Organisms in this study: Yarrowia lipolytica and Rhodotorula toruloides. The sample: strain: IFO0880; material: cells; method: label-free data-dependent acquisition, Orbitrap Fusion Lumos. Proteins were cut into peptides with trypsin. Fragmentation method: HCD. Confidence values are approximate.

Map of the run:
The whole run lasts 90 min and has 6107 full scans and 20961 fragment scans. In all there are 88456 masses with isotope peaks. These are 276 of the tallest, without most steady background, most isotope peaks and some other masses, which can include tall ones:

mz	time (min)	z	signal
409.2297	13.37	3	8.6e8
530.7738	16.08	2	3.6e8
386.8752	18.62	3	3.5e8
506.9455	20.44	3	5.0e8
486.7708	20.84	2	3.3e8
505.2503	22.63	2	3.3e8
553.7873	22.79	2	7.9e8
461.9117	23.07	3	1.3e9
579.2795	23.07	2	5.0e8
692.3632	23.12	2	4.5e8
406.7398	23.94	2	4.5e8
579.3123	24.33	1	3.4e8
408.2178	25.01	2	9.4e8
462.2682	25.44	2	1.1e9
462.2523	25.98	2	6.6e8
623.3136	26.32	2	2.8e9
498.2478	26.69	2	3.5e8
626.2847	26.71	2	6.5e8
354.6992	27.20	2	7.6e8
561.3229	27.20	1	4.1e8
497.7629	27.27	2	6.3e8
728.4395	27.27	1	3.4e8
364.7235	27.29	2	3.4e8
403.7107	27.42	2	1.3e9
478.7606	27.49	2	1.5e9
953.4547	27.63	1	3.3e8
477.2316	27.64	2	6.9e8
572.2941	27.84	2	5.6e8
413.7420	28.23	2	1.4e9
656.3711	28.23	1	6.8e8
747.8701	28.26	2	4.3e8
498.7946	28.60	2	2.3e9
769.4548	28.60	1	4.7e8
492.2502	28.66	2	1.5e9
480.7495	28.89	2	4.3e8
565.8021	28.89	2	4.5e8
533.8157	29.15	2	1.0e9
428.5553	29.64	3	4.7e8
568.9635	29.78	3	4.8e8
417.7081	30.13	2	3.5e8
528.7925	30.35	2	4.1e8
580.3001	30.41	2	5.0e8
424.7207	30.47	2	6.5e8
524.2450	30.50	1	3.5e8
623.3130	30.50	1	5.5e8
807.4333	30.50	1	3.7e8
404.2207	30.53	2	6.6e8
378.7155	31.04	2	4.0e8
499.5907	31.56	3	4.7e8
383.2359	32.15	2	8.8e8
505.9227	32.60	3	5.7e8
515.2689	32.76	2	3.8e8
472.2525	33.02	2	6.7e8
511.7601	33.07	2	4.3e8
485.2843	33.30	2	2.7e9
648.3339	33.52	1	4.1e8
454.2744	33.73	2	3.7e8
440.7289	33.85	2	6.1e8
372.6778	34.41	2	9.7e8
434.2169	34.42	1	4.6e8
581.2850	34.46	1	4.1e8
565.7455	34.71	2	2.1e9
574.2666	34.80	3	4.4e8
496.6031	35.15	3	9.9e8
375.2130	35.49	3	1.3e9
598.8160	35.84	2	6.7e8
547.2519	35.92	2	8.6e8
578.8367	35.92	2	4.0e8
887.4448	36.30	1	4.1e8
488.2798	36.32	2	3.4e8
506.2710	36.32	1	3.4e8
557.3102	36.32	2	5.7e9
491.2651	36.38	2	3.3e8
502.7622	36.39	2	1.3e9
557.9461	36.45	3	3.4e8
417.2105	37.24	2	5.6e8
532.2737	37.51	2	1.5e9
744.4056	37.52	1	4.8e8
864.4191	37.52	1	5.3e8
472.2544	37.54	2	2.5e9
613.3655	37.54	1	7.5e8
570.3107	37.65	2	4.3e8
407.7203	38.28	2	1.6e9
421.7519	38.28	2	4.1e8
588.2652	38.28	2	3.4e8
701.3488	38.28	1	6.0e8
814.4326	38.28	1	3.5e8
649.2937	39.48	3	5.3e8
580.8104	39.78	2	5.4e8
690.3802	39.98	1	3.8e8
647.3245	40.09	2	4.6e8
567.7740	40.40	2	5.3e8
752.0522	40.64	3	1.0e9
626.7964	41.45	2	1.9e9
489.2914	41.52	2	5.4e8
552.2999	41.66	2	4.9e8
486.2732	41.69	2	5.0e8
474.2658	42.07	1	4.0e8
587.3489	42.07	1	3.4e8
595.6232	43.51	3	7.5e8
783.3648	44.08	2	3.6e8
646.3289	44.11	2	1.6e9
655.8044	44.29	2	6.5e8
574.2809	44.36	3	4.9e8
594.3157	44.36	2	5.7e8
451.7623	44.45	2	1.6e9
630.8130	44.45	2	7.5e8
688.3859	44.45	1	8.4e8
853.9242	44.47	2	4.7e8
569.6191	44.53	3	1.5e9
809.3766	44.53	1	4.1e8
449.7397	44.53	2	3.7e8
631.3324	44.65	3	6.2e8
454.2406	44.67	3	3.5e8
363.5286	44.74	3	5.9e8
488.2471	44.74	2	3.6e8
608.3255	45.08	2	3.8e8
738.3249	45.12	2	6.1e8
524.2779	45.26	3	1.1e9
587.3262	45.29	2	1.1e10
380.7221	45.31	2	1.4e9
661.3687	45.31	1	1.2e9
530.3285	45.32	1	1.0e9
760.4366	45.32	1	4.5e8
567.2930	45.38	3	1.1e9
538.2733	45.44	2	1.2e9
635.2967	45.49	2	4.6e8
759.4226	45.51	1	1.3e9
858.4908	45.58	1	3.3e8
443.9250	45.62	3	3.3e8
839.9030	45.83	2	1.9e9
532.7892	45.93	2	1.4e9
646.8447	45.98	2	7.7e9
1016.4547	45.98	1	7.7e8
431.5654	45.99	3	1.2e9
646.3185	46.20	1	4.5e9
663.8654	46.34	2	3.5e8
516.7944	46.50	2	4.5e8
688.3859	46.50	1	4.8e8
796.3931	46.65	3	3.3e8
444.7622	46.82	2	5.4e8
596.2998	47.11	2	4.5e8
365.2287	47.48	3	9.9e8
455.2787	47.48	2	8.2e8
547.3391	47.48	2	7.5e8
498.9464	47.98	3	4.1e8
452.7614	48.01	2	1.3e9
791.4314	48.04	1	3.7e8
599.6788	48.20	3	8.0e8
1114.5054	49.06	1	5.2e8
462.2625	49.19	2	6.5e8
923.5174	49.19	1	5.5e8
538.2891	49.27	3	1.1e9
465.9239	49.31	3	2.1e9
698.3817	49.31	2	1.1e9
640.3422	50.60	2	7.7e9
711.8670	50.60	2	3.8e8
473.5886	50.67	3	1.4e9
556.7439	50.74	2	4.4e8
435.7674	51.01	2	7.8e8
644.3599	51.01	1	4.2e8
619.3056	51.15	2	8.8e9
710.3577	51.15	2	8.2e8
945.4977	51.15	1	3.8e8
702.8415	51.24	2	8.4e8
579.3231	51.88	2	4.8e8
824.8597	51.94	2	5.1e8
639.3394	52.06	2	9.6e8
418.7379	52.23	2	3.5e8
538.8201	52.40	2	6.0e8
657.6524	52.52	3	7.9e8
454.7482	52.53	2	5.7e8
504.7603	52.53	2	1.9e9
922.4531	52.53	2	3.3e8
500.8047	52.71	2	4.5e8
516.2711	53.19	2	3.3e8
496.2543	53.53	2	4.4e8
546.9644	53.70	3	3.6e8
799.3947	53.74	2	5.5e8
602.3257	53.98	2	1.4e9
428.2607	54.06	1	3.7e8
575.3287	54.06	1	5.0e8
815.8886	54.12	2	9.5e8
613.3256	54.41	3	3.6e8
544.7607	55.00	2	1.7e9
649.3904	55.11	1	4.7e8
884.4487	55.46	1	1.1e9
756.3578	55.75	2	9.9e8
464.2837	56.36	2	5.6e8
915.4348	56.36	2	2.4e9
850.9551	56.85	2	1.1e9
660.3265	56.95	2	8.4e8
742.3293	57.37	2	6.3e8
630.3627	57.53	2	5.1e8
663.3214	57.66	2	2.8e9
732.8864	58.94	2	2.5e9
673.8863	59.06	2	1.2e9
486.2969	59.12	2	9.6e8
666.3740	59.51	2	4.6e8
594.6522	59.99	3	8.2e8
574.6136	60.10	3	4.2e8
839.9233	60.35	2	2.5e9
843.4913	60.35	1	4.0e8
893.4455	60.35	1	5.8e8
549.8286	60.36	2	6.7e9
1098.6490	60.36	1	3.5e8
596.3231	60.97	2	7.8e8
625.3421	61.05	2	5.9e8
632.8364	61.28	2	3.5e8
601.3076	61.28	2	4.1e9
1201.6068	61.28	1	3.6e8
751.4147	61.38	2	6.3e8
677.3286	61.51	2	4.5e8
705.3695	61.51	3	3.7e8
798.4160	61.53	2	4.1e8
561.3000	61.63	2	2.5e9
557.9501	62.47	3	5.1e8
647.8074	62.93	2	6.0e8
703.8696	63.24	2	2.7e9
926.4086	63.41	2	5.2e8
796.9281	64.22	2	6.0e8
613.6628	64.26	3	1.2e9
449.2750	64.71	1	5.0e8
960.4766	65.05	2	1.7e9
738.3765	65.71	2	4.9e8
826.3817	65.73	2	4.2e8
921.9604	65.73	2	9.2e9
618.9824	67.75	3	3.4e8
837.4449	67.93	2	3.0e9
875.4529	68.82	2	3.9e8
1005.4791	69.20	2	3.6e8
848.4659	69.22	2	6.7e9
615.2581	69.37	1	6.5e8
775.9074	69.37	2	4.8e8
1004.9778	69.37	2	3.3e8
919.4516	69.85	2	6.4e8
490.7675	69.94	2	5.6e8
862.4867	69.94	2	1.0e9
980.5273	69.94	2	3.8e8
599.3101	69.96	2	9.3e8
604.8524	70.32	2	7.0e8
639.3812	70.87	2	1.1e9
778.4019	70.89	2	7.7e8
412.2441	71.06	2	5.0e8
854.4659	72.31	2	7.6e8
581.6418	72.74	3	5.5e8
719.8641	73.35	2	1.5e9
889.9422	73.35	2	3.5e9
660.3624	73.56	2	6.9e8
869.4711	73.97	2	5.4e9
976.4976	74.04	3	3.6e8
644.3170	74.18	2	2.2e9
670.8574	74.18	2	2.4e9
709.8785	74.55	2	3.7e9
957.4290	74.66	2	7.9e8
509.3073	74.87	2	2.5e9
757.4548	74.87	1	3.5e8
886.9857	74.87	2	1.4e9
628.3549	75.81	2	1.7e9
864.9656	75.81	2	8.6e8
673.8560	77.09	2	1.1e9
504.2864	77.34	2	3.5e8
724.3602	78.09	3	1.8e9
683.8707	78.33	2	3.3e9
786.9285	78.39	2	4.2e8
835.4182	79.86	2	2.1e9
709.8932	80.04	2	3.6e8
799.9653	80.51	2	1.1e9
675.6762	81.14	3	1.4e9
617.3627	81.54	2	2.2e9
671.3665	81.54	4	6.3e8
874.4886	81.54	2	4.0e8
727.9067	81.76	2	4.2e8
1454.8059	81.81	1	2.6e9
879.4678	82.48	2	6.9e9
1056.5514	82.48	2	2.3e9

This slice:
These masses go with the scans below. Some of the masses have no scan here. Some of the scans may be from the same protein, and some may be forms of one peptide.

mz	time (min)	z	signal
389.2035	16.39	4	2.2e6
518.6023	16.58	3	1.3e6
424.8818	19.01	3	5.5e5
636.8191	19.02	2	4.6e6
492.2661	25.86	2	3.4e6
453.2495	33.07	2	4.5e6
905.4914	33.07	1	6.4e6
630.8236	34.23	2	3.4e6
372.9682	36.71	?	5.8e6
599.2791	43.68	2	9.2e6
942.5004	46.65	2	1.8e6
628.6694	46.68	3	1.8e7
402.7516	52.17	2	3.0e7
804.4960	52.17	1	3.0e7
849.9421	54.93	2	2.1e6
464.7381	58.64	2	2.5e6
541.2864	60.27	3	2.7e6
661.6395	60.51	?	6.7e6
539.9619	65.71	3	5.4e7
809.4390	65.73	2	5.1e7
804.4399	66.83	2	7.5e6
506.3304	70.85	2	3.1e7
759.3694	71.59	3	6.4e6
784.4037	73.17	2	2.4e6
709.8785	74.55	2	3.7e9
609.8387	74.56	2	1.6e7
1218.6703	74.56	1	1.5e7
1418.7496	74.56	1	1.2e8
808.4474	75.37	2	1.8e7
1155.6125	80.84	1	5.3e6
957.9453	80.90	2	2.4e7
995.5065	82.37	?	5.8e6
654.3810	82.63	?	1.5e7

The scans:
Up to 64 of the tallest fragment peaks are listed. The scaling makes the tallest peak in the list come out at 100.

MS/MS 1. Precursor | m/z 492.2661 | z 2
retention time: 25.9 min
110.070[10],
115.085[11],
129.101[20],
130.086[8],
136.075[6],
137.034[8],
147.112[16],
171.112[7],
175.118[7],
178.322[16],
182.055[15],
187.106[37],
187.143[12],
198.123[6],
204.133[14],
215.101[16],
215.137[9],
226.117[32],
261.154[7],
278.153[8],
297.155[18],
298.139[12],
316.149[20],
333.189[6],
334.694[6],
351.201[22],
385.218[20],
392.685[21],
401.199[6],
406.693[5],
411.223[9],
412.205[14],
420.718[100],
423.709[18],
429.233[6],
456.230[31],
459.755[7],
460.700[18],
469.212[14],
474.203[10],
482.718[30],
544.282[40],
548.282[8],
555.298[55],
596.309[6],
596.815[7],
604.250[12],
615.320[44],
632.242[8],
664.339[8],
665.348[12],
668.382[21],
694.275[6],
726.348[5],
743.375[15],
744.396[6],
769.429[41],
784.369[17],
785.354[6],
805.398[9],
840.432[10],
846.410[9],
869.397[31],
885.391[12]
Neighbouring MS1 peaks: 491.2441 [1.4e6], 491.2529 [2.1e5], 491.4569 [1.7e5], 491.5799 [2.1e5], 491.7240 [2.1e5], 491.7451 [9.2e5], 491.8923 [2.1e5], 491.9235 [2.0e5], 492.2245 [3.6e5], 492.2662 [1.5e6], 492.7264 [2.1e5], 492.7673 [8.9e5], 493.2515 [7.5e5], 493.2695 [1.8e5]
Fragment assignments:
175.118: y_1 +R
456.230: y_4 +GHS
555.298: y_5 +V
278.153: y_5++
668.382: y_6 +I
334.694: y_6++
769.429: y_7 +T
385.218: y_7++
215.101: b_2 +DV
316.149: b_3 +T
429.233: b_4 +I
298.139: b_3-H2O
411.223: b_4-H2O
187.106: a_2
110.070: imm(H)
Best match: DVTIVGHSR [0.99]

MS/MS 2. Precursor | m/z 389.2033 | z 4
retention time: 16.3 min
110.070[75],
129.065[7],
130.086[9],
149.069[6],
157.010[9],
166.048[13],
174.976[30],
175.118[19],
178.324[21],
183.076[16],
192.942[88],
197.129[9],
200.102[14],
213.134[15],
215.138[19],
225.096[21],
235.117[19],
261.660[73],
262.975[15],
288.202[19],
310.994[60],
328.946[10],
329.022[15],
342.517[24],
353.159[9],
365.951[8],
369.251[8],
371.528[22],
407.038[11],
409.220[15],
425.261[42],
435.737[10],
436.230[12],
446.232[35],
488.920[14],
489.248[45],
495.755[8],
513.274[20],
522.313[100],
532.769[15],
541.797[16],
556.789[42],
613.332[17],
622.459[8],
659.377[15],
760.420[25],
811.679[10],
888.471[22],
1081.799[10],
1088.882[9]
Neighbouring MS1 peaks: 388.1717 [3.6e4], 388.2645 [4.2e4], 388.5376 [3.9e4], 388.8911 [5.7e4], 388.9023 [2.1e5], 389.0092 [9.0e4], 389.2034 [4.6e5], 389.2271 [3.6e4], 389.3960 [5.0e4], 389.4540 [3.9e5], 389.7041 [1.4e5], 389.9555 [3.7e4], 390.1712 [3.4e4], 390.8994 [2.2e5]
Fragment assignments:
175.118: y_1 +R
288.202: y_2 +L
425.261: y_3 +H
213.134: y_3++
522.313: y_4 +P
261.660: y_4++
659.377: y_5 +H
760.420: y_6 +T
888.471: y_7 +Q
513.274: y_8++ +H
342.517: y_8+++
556.789: y_9++ +S
371.528: y_9+++
613.332: y_10++ +L
409.220: y_10+++
200.102: b_2 +AQ
435.737: y_7-H2O++
436.230: y_7-NH3++
183.076: b_2-NH3
225.096: internal-SH
235.117: internal-HP
353.159: internal-SHQ
110.070: imm(H)
Best match: AQELSHQTHPHLR [0.99]

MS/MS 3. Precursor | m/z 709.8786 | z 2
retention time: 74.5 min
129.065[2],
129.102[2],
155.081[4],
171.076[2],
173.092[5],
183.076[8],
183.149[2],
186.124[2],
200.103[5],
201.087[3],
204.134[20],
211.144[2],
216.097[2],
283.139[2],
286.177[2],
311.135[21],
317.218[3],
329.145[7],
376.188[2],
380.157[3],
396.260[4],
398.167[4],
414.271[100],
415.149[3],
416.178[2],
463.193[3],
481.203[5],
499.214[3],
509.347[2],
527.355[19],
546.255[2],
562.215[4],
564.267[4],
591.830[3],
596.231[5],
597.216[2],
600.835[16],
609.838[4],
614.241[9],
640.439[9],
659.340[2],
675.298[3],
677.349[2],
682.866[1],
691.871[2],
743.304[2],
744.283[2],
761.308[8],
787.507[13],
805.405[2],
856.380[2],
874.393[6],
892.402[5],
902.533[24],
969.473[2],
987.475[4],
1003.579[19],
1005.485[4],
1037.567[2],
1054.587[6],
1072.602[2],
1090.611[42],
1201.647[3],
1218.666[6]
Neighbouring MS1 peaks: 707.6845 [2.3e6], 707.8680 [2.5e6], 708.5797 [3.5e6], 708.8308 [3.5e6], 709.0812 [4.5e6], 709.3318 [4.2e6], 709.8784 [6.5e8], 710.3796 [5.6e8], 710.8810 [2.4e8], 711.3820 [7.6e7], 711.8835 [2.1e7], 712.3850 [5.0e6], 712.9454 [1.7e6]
Fragment assignments:
204.134: y_2 +GK
317.218: y_3 +I
414.271: y_4 +P
527.355: y_5 +L
640.439: y_6 +L
787.507: y_7 +F
902.533: y_8 +D
1003.579: y_9 +T
1090.611: y_10 +S
1218.666: y_11 +Q
609.838: y_11++
201.087: b_2 +EA
329.145: b_3 +Q
416.178: b_4 +S
892.402: b_8
1005.485: b_9 +L
129.102: y_1-H2O
186.124: y_2-H2O
396.260: y_4-H2O
1072.602: y_10-H2O
1201.647: y_11-NH3
600.835: y_11-H2O++
183.076: b_2-H2O
311.135: b_3-H2O
398.167: b_4-H2O
499.214: b_5-H2O
614.241: b_6-H2O
761.308: b_7-H2O
874.393: b_8-H2O
987.475: b_9-H2O
173.092: a_2
183.149: internal-LP-CO
200.103: internal-AQ
211.144: internal-LP
216.097: internal-QS
376.188: internal-DFL
Best match: EAQSTDFLLPIGK [0.99]

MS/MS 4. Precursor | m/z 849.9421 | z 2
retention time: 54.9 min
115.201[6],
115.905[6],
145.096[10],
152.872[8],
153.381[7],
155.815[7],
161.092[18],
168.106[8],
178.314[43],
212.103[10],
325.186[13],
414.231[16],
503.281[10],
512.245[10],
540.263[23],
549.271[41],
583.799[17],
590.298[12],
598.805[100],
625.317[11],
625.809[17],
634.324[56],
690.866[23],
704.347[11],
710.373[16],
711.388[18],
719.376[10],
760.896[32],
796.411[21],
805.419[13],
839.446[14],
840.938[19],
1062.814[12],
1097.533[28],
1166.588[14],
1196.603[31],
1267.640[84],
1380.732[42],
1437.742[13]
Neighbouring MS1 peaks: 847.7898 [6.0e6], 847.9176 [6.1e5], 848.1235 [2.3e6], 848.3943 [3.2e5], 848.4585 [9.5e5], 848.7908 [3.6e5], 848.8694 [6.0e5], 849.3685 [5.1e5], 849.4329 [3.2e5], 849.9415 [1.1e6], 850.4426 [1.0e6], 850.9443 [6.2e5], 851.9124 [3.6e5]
Fragment assignments:
161.092: y_2 +AA
503.281: y_6
839.446: b_7
1097.533: b_10 +GSN
549.271: b_10++
1196.603: b_11 +V
598.805: b_11++
1267.640: b_12 +A
634.324: b_12++
1380.732: b_13 +L
690.866: b_13++
1437.742: b_14 +G
719.376: b_14++
805.419: b_16++ +TA
414.231: y_5-H2O
540.263: b_10-H2O++
590.298: b_11-NH3++
625.317: b_12-H2O++
625.809: b_12-NH3++
710.373: b_14-H2O++
760.896: b_15-H2O++
796.411: b_16-H2O++
840.938: parent-H2O++
Best match: TPVHLYQGSNVALGTAA [0.99]

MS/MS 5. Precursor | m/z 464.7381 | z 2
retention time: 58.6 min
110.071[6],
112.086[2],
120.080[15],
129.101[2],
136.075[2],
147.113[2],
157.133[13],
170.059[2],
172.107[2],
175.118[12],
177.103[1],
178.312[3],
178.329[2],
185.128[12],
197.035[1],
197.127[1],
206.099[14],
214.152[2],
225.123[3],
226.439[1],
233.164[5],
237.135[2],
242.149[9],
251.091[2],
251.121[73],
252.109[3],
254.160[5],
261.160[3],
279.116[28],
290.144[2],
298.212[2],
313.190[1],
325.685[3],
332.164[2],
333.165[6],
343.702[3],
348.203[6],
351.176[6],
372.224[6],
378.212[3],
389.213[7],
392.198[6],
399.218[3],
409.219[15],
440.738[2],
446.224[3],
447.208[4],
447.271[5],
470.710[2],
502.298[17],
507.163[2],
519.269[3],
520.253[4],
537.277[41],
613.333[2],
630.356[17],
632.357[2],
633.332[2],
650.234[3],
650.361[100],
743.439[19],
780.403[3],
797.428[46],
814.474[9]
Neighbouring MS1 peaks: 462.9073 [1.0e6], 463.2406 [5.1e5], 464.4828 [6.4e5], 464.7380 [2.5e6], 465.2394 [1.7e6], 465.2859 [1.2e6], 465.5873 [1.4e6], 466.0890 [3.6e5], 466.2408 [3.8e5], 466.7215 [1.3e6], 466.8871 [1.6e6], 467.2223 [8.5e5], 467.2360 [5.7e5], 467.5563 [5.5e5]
Fragment assignments:
175.118: y_1 +R
409.219: y_3 +SF
537.277: y_4 +Q
650.361: y_5 +L
325.685: y_5++
797.428: y_6 +F
399.218: y_6++
279.116: b_2 +MF
392.198: b_3 +L
520.253: b_4 +Q
519.269: y_4-H2O
633.332: y_5-NH3
780.403: y_6-NH3
251.121: a_2
233.164: internal-FL-CO
242.149: internal-LQ
261.160: internal-FL
112.086: imm(R-NH3)
120.080: imm(F)
Best match: MFLQSFR [0.98]

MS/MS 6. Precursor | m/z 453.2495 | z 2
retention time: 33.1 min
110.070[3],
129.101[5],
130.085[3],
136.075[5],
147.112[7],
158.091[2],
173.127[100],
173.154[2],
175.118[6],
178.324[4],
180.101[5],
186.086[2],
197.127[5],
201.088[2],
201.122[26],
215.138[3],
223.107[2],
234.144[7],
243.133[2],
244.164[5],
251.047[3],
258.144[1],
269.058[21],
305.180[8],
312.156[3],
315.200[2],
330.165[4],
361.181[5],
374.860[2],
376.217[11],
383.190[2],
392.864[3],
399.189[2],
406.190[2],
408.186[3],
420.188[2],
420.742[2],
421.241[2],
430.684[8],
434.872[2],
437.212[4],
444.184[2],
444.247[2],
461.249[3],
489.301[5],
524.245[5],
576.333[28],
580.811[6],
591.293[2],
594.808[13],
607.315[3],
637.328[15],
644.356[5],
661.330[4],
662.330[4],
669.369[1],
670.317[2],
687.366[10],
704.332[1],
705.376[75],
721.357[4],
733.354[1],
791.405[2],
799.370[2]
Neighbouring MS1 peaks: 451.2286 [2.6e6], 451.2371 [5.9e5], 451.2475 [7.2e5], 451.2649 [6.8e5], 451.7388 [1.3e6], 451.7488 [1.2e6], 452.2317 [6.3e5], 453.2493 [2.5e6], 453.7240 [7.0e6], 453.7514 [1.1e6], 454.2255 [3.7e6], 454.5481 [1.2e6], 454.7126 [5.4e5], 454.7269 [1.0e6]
Fragment assignments:
147.112: y_1 +K
234.144: y_2 +S
305.180: y_3 +A
376.217: y_4 +A
489.301: y_5 +I
576.333: y_6 +S
705.376: y_7 +E
201.122: b_2 +SL
330.165: b_3 +E
129.101: y_1-H2O
130.085: y_1-NH3
180.101: y_4-NH3++
687.366: y_7-H2O
312.156: b_3-H2O
399.189: b_4-H2O
173.127: a_2
444.247: parent-H2O++
215.138: internal-LE-CO
243.133: internal-LE
Best match: SLESIAASK [0.99]

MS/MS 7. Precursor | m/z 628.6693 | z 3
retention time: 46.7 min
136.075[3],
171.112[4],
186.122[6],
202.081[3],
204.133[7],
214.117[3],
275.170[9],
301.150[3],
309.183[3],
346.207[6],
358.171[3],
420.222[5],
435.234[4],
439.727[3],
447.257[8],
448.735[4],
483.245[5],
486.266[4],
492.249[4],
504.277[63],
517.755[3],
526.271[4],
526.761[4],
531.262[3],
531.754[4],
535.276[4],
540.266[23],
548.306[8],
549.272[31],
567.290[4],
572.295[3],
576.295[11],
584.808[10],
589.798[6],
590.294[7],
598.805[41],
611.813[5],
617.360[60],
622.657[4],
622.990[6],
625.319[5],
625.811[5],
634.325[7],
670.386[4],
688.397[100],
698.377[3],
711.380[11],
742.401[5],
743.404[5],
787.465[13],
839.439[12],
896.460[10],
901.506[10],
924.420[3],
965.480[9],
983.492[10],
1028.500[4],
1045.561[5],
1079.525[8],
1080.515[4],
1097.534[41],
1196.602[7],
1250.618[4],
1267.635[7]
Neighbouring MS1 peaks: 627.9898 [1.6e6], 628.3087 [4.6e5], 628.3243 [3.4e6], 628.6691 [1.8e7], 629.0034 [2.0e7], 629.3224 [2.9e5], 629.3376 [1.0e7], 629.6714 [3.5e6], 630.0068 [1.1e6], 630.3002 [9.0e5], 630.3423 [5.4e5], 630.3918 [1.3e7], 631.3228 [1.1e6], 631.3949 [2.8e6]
Relative to scan 4, the neutral mass is about 185.12 Da heavier. The peaks in common include scan 4's b_7, b_10, b_10++, b_11, b_11++, b_12 and b_12++. Moved by the same mass: that scan's y_2 to 346.207 (y_4 here), y_6 to 688.397 (y_8 here).
Fragment assignments:
204.133: y_2 +GK
275.170: y_3 +A
346.207: y_4 +A
447.257: y_5 +T
504.277: y_6 +G
617.360: y_7 +L
309.183: y_7++
688.397: y_8 +A
787.465: y_9 +V
901.506: y_10 +N
1045.561: y_12 +GS
435.234: b_4
711.380: b_6 +LY
839.439: b_7 +Q
420.222: b_7++
896.460: b_8 +G
448.735: b_8++
983.492: b_9 +S
492.249: b_9++
1097.534: b_10 +N
549.272: b_10++
1196.602: b_11 +V
598.805: b_11++
1267.635: b_12 +A
634.325: b_12++
186.122: y_2-H2O
486.266: y_6-H2O
670.386: y_8-H2O
439.727: b_8-H2O++
965.480: b_9-H2O
483.245: b_9-H2O++
1079.525: b_10-H2O
1080.515: b_10-NH3
540.266: b_10-H2O++
589.798: b_11-H2O++
590.294: b_11-NH3++
1250.618: b_12-NH3
625.319: b_12-H2O++
625.811: b_12-NH3++
171.112: a_2
622.990: parent-NH3+++
202.081: internal-SN
214.117: internal-NV
301.150: internal-SNV
358.171: internal-GSNV
136.075: imm(Y)
Best match: TPVHLYQGSNVALGTAAGK [0.99]

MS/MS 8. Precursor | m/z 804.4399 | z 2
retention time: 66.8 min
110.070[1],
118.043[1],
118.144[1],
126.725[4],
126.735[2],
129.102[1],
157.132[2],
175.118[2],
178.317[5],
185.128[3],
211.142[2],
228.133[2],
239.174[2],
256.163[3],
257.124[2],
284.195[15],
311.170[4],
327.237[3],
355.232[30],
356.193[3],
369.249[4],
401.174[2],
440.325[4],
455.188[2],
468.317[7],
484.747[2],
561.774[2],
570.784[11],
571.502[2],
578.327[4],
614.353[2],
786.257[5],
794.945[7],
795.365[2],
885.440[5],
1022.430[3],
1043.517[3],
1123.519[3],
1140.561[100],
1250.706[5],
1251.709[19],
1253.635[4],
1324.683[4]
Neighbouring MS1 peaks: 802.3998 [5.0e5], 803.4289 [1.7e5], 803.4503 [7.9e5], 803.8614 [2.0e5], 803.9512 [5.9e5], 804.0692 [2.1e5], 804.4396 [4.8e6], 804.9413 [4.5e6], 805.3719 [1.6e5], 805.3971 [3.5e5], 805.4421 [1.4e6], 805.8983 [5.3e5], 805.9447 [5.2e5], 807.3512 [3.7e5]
Fragment assignments:
175.118: y_1 +R
885.440: y_7
1140.561: y_10 +PGT
570.784: y_10++
1253.635: y_11 +I
1324.683: y_12 +A
185.128: b_2 +AL
284.195: b_3 +V
355.232: b_4 +A
468.317: b_5 +I
401.174: y_3-NH3
484.747: y_8-H2O++
561.774: y_10-H2O++
157.132: a_2
327.237: a_4
440.325: a_5
211.142: internal-IP
Best match: ALVAIPGTPLEQNER [0.99]

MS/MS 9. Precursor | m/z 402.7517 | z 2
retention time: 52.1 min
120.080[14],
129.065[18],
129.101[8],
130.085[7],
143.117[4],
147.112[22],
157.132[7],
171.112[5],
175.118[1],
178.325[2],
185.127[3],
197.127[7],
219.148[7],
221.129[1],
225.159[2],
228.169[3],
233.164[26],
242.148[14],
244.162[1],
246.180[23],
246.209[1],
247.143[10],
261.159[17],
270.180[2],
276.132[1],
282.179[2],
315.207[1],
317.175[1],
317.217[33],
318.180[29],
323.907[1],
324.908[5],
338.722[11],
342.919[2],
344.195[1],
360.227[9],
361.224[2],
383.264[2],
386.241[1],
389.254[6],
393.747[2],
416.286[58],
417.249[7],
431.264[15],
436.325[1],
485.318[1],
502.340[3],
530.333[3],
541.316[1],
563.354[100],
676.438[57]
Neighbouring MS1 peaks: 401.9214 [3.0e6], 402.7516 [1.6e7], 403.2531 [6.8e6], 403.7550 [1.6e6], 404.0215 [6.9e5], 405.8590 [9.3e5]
Fragment assignments:
147.112: y_1 +K
246.180: y_2 +V
317.217: y_3 +A
416.286: y_4 +V
563.354: y_5 +F
282.179: y_5++
676.438: y_6 +L
338.722: y_6++
129.065: b_2 +GA
242.148: b_3 +L
129.101: y_1-H2O
130.085: y_1-NH3
228.169: y_2-H2O
541.316: b_6-H2O
393.747: parent-H2O++
143.117: internal-VA-CO
157.132: internal-AL-CO
171.112: internal-VA
185.127: internal-AL
219.148: internal-FV-CO
233.164: internal-LF-CO
247.143: internal-FV
261.159: internal-LF
270.180: internal-VAV
318.180: internal-FVA
360.227: internal-LFV
417.249: internal-FVAV
431.264: internal-ALFV
120.080: imm(F)
Best match: GALFVAVK [0.99]

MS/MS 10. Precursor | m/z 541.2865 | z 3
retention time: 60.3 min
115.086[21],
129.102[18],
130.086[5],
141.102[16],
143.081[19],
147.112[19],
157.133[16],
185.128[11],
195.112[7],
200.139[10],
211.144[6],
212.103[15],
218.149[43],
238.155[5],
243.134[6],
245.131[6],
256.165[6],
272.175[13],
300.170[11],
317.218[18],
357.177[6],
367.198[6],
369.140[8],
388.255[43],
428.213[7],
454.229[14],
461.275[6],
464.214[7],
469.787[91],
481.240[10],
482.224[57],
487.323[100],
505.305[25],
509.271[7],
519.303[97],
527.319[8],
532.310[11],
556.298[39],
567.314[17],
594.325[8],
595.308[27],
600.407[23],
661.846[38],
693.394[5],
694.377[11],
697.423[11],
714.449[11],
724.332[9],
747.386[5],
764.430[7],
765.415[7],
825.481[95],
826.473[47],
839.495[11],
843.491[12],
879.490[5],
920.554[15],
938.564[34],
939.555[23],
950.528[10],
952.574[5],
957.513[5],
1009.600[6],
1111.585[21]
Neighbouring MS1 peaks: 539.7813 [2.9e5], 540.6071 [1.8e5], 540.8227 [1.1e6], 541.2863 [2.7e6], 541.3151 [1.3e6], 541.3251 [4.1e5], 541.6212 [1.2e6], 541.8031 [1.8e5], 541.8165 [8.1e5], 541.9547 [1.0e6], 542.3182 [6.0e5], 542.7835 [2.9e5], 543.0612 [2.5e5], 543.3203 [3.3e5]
Fragment assignments:
147.112: y_1 +K
957.513: y_8
1111.585: y_10 +PG
556.298: y_10++
661.846: y_12++ +PN
300.170: b_2 +IW
129.102: y_1-H2O
130.086: y_1-NH3
272.175: a_2
Best match: IWPNPGPLNTTFHK [0.90]

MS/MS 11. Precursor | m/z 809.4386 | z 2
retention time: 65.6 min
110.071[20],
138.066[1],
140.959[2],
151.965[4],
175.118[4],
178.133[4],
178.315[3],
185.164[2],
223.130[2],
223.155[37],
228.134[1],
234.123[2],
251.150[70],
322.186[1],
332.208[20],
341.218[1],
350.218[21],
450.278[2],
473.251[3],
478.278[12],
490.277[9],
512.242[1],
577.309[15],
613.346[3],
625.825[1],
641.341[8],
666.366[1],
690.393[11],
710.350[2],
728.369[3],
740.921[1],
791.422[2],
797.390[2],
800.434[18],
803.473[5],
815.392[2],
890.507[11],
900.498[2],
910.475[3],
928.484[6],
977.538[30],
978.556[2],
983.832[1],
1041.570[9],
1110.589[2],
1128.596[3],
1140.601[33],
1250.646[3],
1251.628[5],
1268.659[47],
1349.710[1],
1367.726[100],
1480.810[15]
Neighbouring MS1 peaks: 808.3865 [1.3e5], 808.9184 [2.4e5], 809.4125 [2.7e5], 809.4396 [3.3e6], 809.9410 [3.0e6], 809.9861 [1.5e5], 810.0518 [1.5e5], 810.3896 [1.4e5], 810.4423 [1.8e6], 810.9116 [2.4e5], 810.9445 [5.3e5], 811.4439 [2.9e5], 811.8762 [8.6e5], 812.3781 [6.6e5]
Fragment assignments:
175.118: y_1 +R
322.186: y_2 +F
490.277: y_4 +PA
577.309: y_5 +S
690.393: y_6 +I
803.473: y_7 +L
890.507: y_8 +S
977.538: y_9 +S
1140.601: y_10 +Y
1268.659: y_11 +Q
1367.726: y_12 +V
1480.810: y_13 +L
251.150: b_2 +HL
350.218: b_3 +V
478.278: b_4 +Q
641.341: b_5 +Y
728.369: b_6 +S
928.484: b_8 +SL
1041.570: b_9 +I
1128.596: b_10 +S
473.251: y_4-NH3
1250.646: y_11-H2O
1251.628: y_11-NH3
625.825: y_11-H2O++
1349.710: y_12-H2O
332.208: b_3-H2O
797.390: b_7-H2O
910.475: b_8-H2O
1110.589: b_10-H2O
223.155: a_2
450.278: a_4
613.346: a_5
800.434: parent-H2O++
228.134: internal-VQ
341.218: internal-LVQ
110.071: imm(H)
Best match: HLVQYSSLISPAFR [0.99]

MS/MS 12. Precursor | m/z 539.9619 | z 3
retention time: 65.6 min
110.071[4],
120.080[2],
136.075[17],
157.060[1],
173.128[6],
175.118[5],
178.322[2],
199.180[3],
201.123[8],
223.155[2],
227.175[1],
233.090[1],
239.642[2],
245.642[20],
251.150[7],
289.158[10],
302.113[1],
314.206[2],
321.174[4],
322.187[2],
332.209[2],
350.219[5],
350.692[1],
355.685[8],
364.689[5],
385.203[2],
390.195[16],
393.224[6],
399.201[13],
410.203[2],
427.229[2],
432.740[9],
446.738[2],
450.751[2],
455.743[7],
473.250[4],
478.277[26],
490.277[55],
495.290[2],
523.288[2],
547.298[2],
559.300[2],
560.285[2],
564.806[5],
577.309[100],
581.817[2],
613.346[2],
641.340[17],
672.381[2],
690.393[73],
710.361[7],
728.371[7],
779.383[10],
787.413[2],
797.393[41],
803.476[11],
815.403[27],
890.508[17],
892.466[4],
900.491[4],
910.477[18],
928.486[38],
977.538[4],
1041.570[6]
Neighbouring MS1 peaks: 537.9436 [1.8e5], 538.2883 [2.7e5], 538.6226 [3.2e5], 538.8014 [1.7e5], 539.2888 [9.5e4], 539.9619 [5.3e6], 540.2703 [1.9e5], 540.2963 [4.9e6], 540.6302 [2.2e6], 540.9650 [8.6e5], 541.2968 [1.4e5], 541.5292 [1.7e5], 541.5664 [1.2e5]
The same neutral mass as scan 11, at another charge and at about the same time. Recurring here: scan 11's y_1, y_2, y_4, y_5, y_6, y_7, y_8 and y_9.
Fragment assignments:
175.118: y_1 +R
322.187: y_2 +F
393.224: y_3 +A
490.277: y_4 +P
245.642: y_4++
577.309: y_5 +S
289.158: y_5++
690.393: y_6 +I
803.476: y_7 +L
890.508: y_8 +S
977.538: y_9 +S
251.150: b_2 +HL
350.219: b_3 +V
478.277: b_4 +Q
239.642: b_4++
641.340: b_5 +Y
321.174: b_5++
728.371: b_6 +S
364.689: b_6++
815.403: b_7 +S
928.486: b_8 +L
1041.570: b_9 +I
564.806: b_10++ +S
473.250: y_4-NH3
559.300: y_5-H2O
560.285: y_5-NH3
672.381: y_6-H2O
332.209: b_3-H2O
710.361: b_6-H2O
355.685: b_6-H2O++
797.393: b_7-H2O
399.201: b_7-H2O++
910.477: b_8-H2O
455.743: b_8-H2O++
223.155: a_2
613.346: a_5
787.413: a_7
900.491: a_8
173.128: internal-SL-CO
199.180: internal-LI-CO
201.123: internal-SL
227.175: internal-LI
314.206: internal-SLI
110.071: imm(H)
120.080: imm(F)
136.075: imm(Y)
Best match: HLVQYSSLISPAFR [0.99]

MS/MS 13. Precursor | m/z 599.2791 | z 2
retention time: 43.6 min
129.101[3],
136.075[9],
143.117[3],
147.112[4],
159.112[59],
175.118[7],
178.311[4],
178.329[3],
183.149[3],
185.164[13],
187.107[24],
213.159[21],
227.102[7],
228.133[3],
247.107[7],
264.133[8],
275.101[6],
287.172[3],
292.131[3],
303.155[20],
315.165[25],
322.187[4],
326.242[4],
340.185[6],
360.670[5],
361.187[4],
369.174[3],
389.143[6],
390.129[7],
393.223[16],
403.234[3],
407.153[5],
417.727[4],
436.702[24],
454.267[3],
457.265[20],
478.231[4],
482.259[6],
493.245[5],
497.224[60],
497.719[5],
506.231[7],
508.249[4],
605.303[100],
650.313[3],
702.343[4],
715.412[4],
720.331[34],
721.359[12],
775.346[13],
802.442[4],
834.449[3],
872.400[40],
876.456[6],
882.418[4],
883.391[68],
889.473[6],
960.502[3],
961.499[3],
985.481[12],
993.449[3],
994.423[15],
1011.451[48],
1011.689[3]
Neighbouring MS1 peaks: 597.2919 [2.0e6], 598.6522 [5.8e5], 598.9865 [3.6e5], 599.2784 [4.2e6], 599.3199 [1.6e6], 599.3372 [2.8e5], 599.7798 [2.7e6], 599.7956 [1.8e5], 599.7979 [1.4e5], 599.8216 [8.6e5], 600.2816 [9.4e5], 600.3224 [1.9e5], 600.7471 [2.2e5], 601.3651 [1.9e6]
Fragment assignments:
175.118: y_1 +R
322.187: y_2 +F
393.223: y_3 +A
508.249: y_4 +D
605.303: y_5 +P
303.155: y_5++
720.331: y_6 +D
360.670: y_6++
883.391: y_7 +Y
1011.451: y_8 +Q
506.231: y_8++
187.107: b_2 +SV
315.165: b_3 +Q
478.231: b_4 +Y
993.449: y_8-H2O
994.423: y_8-NH3
497.224: y_8-H2O++
497.719: y_8-NH3++
159.112: a_2
287.172: a_3
228.133: internal-VQ
264.133: internal-QY-CO
292.131: internal-QY
407.153: internal-QYD
136.075: imm(Y)
Best match: SVQYDPDAFR [0.99]

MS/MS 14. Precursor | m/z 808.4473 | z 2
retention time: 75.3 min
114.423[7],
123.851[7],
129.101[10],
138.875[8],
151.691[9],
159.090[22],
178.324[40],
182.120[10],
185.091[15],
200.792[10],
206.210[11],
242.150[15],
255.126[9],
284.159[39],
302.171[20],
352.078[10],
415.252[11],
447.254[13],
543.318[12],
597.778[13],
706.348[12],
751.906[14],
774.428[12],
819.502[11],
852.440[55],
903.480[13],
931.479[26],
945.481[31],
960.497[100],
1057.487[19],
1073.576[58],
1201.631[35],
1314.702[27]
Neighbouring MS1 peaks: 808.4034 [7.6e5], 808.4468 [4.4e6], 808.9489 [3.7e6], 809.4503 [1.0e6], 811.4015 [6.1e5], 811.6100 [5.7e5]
Fragment assignments:
447.254: y_4
774.428: y_7 +LVD
903.480: y_8 +E
960.497: y_9 +G
1073.576: y_10 +I
1201.631: y_11 +Q
1314.702: y_12 +L
302.171: b_3 +TTV
415.252: b_4 +L
543.318: b_5 +Q
129.101: y_1-H2O
185.091: b_2-H2O
284.159: b_3-H2O
242.150: internal-LQ
Best match: TTVLQIGELVDTAQK [0.99]

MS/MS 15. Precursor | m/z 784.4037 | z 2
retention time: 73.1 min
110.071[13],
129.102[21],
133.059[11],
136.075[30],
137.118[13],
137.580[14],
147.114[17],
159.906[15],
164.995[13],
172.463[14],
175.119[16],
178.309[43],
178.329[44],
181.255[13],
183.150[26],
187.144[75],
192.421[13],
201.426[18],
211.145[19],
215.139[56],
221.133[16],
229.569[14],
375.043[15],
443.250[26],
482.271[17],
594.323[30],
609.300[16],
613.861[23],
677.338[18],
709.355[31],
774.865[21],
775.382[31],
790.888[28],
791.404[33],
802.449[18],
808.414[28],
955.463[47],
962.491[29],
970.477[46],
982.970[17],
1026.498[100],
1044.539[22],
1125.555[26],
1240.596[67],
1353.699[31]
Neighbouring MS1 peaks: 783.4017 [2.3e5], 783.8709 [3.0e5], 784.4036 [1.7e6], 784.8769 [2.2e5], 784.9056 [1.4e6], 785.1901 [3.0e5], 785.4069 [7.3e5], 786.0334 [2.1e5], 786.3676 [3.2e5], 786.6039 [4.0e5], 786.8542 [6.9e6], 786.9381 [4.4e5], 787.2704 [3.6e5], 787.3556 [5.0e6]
Fragment assignments:
147.114: y_1 +K
594.323: y_5
709.355: y_6 +D
808.414: y_7 +V
955.463: y_8 +M(+15.99)
1026.498: y_9 +A
1125.555: y_10 +V
1240.596: y_11 +D
1353.699: y_12 +L
677.338: y_12++
215.139: b_2 +TL
443.250: b_4 +LD
129.102: y_1-H2O
791.404: y_7-NH3
962.491: y_9-CH4SO
187.144: a_2
136.075: imm(Y)
Best match: TLLDVAM(+15.99)VDGNYLK [0.99]

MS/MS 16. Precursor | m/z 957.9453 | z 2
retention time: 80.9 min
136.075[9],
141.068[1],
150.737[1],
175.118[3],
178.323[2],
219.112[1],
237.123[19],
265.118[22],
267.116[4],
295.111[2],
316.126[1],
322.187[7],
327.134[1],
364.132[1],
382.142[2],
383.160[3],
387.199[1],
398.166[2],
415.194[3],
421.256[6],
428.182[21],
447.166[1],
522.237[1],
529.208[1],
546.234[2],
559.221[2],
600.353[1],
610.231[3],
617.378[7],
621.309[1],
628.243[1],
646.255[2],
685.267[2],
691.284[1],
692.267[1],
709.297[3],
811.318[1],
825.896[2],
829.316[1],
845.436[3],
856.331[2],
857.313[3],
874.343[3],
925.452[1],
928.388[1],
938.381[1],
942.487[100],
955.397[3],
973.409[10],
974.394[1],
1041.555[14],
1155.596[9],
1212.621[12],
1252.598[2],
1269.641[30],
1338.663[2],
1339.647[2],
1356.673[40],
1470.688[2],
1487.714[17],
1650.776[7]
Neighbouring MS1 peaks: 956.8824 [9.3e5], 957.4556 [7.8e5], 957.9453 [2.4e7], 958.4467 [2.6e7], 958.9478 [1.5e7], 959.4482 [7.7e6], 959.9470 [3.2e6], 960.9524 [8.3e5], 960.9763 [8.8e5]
Fragment assignments:
175.118: y_1 +R
322.187: y_2 +F
421.256: y_3 +V
617.378: y_5 +PV
845.436: y_6 +C(+125.05)
942.487: y_7 +P
1041.555: y_8 +V
1155.596: y_9 +N
1212.621: y_10 +G
1269.641: y_11 +G
1356.673: y_12 +S
1487.714: y_13 +M
1650.776: y_14 +Y
825.896: y_14++
265.118: b_2 +TY
428.182: b_3 +Y
559.221: b_4 +M
646.255: b_5 +S
874.343: b_8 +GGN
973.409: b_9 +V
600.353: y_5-NH3
925.452: y_7-NH3
1338.663: y_12-H2O
1339.647: y_12-NH3
1470.688: y_13-NH3
628.243: b_5-H2O
685.267: b_6-H2O
856.331: b_8-H2O
857.313: b_8-NH3
955.397: b_9-H2O
237.123: a_2
267.116: internal-YM-CO
295.111: internal-YM
316.126: internal-SGGN
327.134: internal-YY
364.132: internal-YMS-H2O
382.142: internal-YMS
522.237: internal-VPC(+125.05)P
621.309: internal-PC(+125.05)PVV
136.075: imm(Y)
Best match: TYYMSGGNVPC(+125.05)PVVFR [0.99]

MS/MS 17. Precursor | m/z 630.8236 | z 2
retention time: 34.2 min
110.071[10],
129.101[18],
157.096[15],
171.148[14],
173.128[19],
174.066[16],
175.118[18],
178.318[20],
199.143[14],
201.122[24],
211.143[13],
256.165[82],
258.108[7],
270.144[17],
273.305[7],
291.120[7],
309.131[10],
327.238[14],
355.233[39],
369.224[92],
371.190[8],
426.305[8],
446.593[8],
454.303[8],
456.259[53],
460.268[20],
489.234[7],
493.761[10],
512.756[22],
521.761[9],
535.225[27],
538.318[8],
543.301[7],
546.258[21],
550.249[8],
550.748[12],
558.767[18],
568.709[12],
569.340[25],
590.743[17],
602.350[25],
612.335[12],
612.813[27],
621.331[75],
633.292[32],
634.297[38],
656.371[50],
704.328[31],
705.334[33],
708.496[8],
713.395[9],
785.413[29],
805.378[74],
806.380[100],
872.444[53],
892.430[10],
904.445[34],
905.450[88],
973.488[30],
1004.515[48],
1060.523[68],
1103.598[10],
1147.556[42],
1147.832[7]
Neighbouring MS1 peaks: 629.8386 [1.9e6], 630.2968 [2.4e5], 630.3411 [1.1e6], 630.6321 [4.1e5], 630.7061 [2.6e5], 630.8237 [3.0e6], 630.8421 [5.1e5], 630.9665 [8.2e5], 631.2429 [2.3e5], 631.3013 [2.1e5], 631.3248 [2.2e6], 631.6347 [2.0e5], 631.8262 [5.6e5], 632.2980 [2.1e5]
Fragment assignments:
175.118: y_1 +R
369.224: y_3 +PP
456.259: y_4 +S
569.340: y_5 +L
656.371: y_6 +S
785.413: y_7 +E
872.444: y_8 +S
973.488: y_9 +T
1060.523: y_10 +S
1147.556: y_11 +S
201.122: b_2 +LS
892.430: b_9
521.761: y_10-H2O++
270.144: b_3-H2O
371.190: b_4-H2O
173.128: a_2
Best match: LSSTSESLSPPR [0.99]
Apparently also in the isolation window: GVVVVTASGNAER (2+), giving b_2 157.096, b_3 256.165, b_4 355.233, b_5 454.303, y_5 546.258, y_6 633.292, y_7 704.328, y_8 805.378, y_9 904.445

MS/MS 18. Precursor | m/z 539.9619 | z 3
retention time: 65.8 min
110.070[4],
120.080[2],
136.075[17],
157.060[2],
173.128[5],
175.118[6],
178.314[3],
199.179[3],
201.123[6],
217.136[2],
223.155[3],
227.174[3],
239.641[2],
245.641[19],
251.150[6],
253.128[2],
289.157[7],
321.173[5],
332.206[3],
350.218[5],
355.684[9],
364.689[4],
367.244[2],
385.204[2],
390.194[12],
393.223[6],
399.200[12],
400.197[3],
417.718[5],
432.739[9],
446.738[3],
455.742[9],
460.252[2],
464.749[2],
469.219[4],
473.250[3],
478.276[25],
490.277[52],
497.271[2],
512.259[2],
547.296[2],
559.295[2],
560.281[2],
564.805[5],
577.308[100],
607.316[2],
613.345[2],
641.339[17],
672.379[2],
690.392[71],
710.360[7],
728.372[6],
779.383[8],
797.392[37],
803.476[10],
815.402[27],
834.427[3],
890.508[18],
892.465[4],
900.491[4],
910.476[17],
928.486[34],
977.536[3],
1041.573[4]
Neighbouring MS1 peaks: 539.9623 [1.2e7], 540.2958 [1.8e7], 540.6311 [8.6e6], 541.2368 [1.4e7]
The same precursor as scan 12 and at about the same time. The peaks in common include that scan's y_4, y_4++, y_5, y_5++, y_6, y_7, y_8 and y_9.
Fragment assignments:
175.118: y_1 +R
393.223: y_3 +AF
490.277: y_4 +P
245.641: y_4++
577.308: y_5 +S
289.157: y_5++
690.392: y_6 +I
803.476: y_7 +L
890.508: y_8 +S
977.536: y_9 +S
251.150: b_2 +HL
350.218: b_3 +V
478.276: b_4 +Q
239.641: b_4++
641.339: b_5 +Y
321.173: b_5++
728.372: b_6 +S
364.689: b_6++
815.402: b_7 +S
928.486: b_8 +L
464.749: b_8++
1041.573: b_9 +I
564.805: b_10++ +S
473.250: y_4-NH3
559.295: y_5-H2O
560.281: y_5-NH3
672.379: y_6-H2O
332.206: b_3-H2O
710.360: b_6-H2O
355.684: b_6-H2O++
797.392: b_7-H2O
399.200: b_7-H2O++
910.476: b_8-H2O
455.742: b_8-H2O++
223.155: a_2
613.345: a_5
900.491: a_8
173.128: internal-SL-CO
199.179: internal-LI-CO
201.123: internal-SL
227.174: internal-LI
110.070: imm(H)
120.080: imm(F)
136.075: imm(Y)
Best match: HLVQYSSLISPAFR [0.99]

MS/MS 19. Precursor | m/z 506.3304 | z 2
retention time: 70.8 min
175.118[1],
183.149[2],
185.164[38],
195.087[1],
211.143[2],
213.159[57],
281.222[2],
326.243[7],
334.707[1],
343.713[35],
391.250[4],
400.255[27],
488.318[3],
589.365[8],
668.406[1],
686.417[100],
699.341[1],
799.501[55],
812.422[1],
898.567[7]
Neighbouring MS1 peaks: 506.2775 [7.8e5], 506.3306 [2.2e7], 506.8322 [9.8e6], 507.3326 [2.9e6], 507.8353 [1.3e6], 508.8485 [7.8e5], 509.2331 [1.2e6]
Fragment assignments:
175.118: y_1 +R
488.318: y_4 +SII
589.365: y_5 +T
686.417: y_6 +P
343.713: y_6++
799.501: y_7 +L
400.255: y_7++
898.567: y_8 +V
213.159: b_2 +IV
326.243: b_3 +L
668.406: y_6-H2O
334.707: y_6-H2O++
391.250: y_7-H2O++
185.164: a_2
183.149: internal-LP-CO
211.143: internal-LP
Best match: IVLPTSIIR [0.99]

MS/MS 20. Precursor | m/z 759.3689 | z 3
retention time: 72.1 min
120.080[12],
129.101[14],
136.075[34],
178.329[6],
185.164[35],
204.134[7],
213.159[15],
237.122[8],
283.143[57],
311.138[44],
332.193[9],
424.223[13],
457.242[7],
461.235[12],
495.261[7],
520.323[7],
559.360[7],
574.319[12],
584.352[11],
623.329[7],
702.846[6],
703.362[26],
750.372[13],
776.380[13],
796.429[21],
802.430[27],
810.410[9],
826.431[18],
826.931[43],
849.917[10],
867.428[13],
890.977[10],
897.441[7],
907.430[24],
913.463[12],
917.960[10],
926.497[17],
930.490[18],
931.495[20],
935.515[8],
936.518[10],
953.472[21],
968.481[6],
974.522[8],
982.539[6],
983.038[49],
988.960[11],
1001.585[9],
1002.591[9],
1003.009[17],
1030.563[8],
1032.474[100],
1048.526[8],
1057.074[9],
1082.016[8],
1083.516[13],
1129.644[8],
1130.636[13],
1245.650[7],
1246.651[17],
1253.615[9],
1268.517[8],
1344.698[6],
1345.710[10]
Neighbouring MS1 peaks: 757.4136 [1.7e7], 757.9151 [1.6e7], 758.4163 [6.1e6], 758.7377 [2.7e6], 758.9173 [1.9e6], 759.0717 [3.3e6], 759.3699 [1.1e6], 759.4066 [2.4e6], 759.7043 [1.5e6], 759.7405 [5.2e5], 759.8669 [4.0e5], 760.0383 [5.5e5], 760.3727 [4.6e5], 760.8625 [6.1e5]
Fragment assignments:
584.352: y_5
796.429: y_7 +PD
1048.526: y_9 +HD
702.846: y_12++ +VEQ
776.380: y_13++ +F
849.917: y_14++ +F
907.430: y_15++ +D
988.960: y_16++ +Y
1032.474: y_17++ +S
1082.016: y_18++ +V
213.159: b_2 +LV
953.472: b_8-H2O
185.164: a_2
120.080: imm(F)
136.075: imm(Y)
Best match: LVSYDFFVEQHDPDAPQLR [0.99]

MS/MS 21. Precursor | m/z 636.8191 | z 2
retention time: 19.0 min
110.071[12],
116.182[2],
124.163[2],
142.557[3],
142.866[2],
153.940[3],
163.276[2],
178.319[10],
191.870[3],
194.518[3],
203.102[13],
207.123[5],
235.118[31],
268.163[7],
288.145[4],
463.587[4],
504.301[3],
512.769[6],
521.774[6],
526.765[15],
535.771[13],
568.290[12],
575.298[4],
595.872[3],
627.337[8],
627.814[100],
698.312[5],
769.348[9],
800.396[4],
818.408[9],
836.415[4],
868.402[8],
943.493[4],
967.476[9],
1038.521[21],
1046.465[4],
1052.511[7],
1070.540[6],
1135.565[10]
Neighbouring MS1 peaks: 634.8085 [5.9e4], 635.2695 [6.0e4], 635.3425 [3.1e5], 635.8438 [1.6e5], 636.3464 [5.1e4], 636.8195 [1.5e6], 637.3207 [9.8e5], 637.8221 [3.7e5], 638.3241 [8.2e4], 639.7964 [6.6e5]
Fragment assignments:
203.102: y_2 +PS
698.312: y_7
769.348: y_8 +A
868.402: y_9 +V
967.476: y_10 +V
1038.521: y_11 +A
1135.565: y_12 +P
568.290: y_12++
235.118: b_2 +HP
504.301: b_5 +AVV
836.415: b_9
1070.540: b_11 +PH
535.771: b_11++
288.145: b_3-H2O
818.408: b_9-H2O
1052.511: b_11-H2O
526.765: b_11-H2O++
575.298: b_12-H2O++
207.123: a_2
627.814: parent-H2O++
268.163: internal-PAV
110.071: imm(H)
Best match: HPAVVASSSPHPS [0.99]

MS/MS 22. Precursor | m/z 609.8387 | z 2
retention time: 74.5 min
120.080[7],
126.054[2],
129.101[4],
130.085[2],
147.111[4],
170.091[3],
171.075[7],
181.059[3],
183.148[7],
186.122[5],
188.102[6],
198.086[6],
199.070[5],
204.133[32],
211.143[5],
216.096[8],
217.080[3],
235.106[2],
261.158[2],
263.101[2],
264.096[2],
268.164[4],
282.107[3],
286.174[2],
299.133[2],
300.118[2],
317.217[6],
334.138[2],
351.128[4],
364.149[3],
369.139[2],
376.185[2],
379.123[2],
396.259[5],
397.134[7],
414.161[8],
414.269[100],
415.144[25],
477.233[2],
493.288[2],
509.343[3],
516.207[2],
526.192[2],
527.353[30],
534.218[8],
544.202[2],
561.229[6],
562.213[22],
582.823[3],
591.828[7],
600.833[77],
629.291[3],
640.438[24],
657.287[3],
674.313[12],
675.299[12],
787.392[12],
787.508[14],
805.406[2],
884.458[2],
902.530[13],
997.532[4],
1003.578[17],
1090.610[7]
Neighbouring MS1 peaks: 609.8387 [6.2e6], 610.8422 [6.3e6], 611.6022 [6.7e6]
Against scan 3, the neutral mass is about 200.08 Da lighter. The two peak together, so the shorter may have broken off the longer in the ion source. The peaks in common include scan 3's y_3, y_4, y_5, y_6, y_7, y_8, y_9 and y_10. Shifted by that mass: scan 3's b_4 to 216.096 (b_2 here), b_9 to 805.406 (b_7 here).
Fragment assignments:
147.111: y_1 +K
204.133: y_2 +G
317.217: y_3 +I
414.269: y_4 +P
527.353: y_5 +L
640.438: y_6 +L
787.508: y_7 +F
902.530: y_8 +D
1003.578: y_9 +T
1090.610: y_10 +S
216.096: b_2 +QS
805.406: b_7
129.101: y_1-H2O
130.085: y_1-NH3
186.122: y_2-H2O
396.259: y_4-H2O
493.288: y_9-H2O++
198.086: b_2-H2O
199.070: b_2-NH3
299.133: b_3-H2O
300.118: b_3-NH3
414.161: b_4-H2O
415.144: b_4-NH3
561.229: b_5-H2O
562.213: b_5-NH3
674.313: b_6-H2O
675.299: b_6-NH3
787.392: b_7-H2O
997.532: b_9-H2O
188.102: a_2
600.833: parent-H2O++
183.148: internal-LP-CO
211.143: internal-LP
217.080: internal-TD
235.106: internal-DF-CO
261.158: internal-FL
263.101: internal-DF
268.164: internal-PIG
364.149: internal-TDF
376.185: internal-DFL
477.233: internal-TDFL
120.080: imm(F)
Best match: QSTDFLLPIGK [0.99]

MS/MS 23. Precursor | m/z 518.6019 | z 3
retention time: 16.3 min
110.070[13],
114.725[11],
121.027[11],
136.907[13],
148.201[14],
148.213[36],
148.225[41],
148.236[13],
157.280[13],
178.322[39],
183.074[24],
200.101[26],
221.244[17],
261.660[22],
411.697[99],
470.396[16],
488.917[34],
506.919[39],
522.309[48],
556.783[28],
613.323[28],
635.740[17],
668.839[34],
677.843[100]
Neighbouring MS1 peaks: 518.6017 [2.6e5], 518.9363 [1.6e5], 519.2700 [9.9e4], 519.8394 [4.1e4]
Same neutral mass as scan 2, at another charge and at about the same time. Recurring here: that scan's b_2, y_4, y_4++, y_9++ and y_10++.
Fragment assignments:
522.309: y_4
261.660: y_4++
556.783: y_9++
613.323: y_10++ +L
677.843: y_11++ +E
200.101: b_2 +AQ
668.839: y_11-H2O++
183.074: b_2-NH3
110.070: imm(H)
Best match: AQELSHQTHPHLR [0.90]

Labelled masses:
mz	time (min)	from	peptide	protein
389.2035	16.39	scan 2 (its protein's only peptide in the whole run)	AQELSHQTHPHLR	BY PROTMAP: gi|472585757|gb|EMS23308.1| DUF1479 domain protein [Rhodosporidium toruloides NP11] gi|647400556|emb|CDR46124.1| RHTO0S12e00716g1_1 [Rhodosporidium toruloides] (A0A0K3CUB9) (rests on one peptide)
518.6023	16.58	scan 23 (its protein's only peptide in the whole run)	AQELSHQTHPHLR	BY PROTMAP: gi|472585757|gb|EMS23308.1| DUF1479 domain protein [Rhodosporidium toruloides NP11] gi|647400556|emb|CDR46124.1| RHTO0S12e00716g1_1 [Rhodosporidium toruloides] (A0A0K3CUB9) (rests on one peptide)
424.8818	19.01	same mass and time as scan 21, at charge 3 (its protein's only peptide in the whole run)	HPAVVASSSPHPS	Ribonuclease H (A0A0K3C651) (rests on one peptide)
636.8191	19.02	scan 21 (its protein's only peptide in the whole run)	HPAVVASSSPHPS	Ribonuclease H (A0A0K3C651) (rests on one peptide)
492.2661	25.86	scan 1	DVTIVGHSR	Pyruvate dehydrogenase E1 component subunit beta (A0A061AJ92)
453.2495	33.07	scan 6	SLESIAASK	Sec7 guanine nucleotide exchange factor (A0A2T0A0G0)
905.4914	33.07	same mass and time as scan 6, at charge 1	SLESIAASK	Sec7 guanine nucleotide exchange factor (A0A2T0A0G0)
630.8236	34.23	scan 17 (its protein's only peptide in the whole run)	LSSTSESLSPPR	RHTO0S13e01706g1_1 (A0A061BBR4) (rests on one peptide)
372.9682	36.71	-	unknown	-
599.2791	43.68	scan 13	SVQYDPDAFR	BY PROTMAP: gi|647403498|emb|CDR49612.1| RHTO0S28e01662g1_1 [Rhodosporidium toruloides] (A0A0K3CD26)
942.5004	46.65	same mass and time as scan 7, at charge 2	TPVHLYQGSNVALGTAAGK	60S ribosomal protein L30 (A0A2T0AHU8)
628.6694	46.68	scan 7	TPVHLYQGSNVALGTAAGK	60S ribosomal protein L30 (A0A2T0AHU8)
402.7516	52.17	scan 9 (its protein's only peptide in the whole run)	GALFVAVK	3'(2'),5'-bisphosphate nucleotidase (A0A0K3CNG3) (rests on one peptide)
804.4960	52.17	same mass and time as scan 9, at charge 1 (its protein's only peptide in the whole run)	GALFVAVK	3'(2'),5'-bisphosphate nucleotidase (A0A0K3CNG3) (rests on one peptide)
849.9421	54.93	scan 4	TPVHLYQGSNVALGTAA	60S ribosomal protein L30 (A0A2T0AHU8)
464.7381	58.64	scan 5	MFLQSFR	Sec7 guanine nucleotide exchange factor (A0A2T0A0G0)
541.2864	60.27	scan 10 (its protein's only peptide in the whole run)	IWPNPGPLNTTFHK	Mitochondrial inner membrane protease subunit (A0A511K737) (rests on one peptide)
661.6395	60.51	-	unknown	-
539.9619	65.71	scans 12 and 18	HLVQYSSLISPAFR	BY PROTMAP: gi|647403498|emb|CDR49612.1| RHTO0S28e01662g1_1 [Rhodosporidium toruloides] (A0A0K3CD26)
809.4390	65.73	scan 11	HLVQYSSLISPAFR	BY PROTMAP: gi|647403498|emb|CDR49612.1| RHTO0S28e01662g1_1 [Rhodosporidium toruloides] (A0A0K3CD26)
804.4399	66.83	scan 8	ALVAIPGTPLEQNER	biotin synthase (A0A061ALU0)
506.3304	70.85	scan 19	IVLPTSIIR	biotin synthase (A0A061ALU0)
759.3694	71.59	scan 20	LVSYDFFVEQHDPDAPQLR	Sec7 guanine nucleotide exchange factor (A0A2T0A0G0)
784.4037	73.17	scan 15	TLLDVAM(+15.99)VDGNYLK	Sec7 guanine nucleotide exchange factor (A0A2T0A0G0)
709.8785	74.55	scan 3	EAQSTDFLLPIGK	Pyruvate dehydrogenase E1 component subunit beta (A0A061AJ92)
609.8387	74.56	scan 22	QSTDFLLPIGK	Pyruvate dehydrogenase E1 component subunit beta (A0A061AJ92)
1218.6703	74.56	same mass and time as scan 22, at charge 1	QSTDFLLPIGK	Pyruvate dehydrogenase E1 component subunit beta (A0A061AJ92)
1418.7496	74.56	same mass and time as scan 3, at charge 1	EAQSTDFLLPIGK	Pyruvate dehydrogenase E1 component subunit beta (A0A061AJ92)
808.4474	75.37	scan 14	TTVLQIGELVDTAQK	BY PROTMAP: gi|647403498|emb|CDR49612.1| RHTO0S28e01662g1_1 [Rhodosporidium toruloides] (A0A0K3CD26)
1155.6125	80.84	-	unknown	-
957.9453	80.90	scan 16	TYYMSGGNVPC(+125.05)PVVFR	Pyruvate dehydrogenase E1 component subunit beta (A0A061AJ92)
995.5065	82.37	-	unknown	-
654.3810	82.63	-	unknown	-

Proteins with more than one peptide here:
- Scans 1, 3, 16 and 22: 4 peptides of Pyruvate dehydrogenase E1 component subunit beta (RHTO0S_02e11936g, A0A061AJ92). These scans cover residues 173-188, 258-270 and 279-287 of its 404 residues.
- Scans 4 and 7: 2 peptides of 60S ribosomal protein L30 (AAT19DRAFT_8647, A0A2T0AHU8). These scans cover residues 262-280 of its 302 residues.
- Scans 5, 6, 15 and 20: 4 peptides of Sec7 guanine nucleotide exchange factor (AAT19DRAFT_10321, A0A2T0A0G0). These scans cover residues 253-261, 329-347, 1071-1077 and 1323-1336 of its 2092 residues.
- Scans 8 and 19: 2 peptides of biotin synthase (RHTO0S_03e03840g, A0A061ALU0). These scans cover residues 272-286 and 301-309 of its 410 residues.
- Scans 11, 12, 13, 14 and 18: 3 peptides of BY PROTMAP: gi|647403498|emb|CDR49612.1| RHTO0S28e01662g1_1 [Rhodosporidium toruloides] (FGENESH: predicted gene_5.199, A0A0K3CD26). These scans cover residues 110-123, 290-304 and 355-364 of its 757 residues.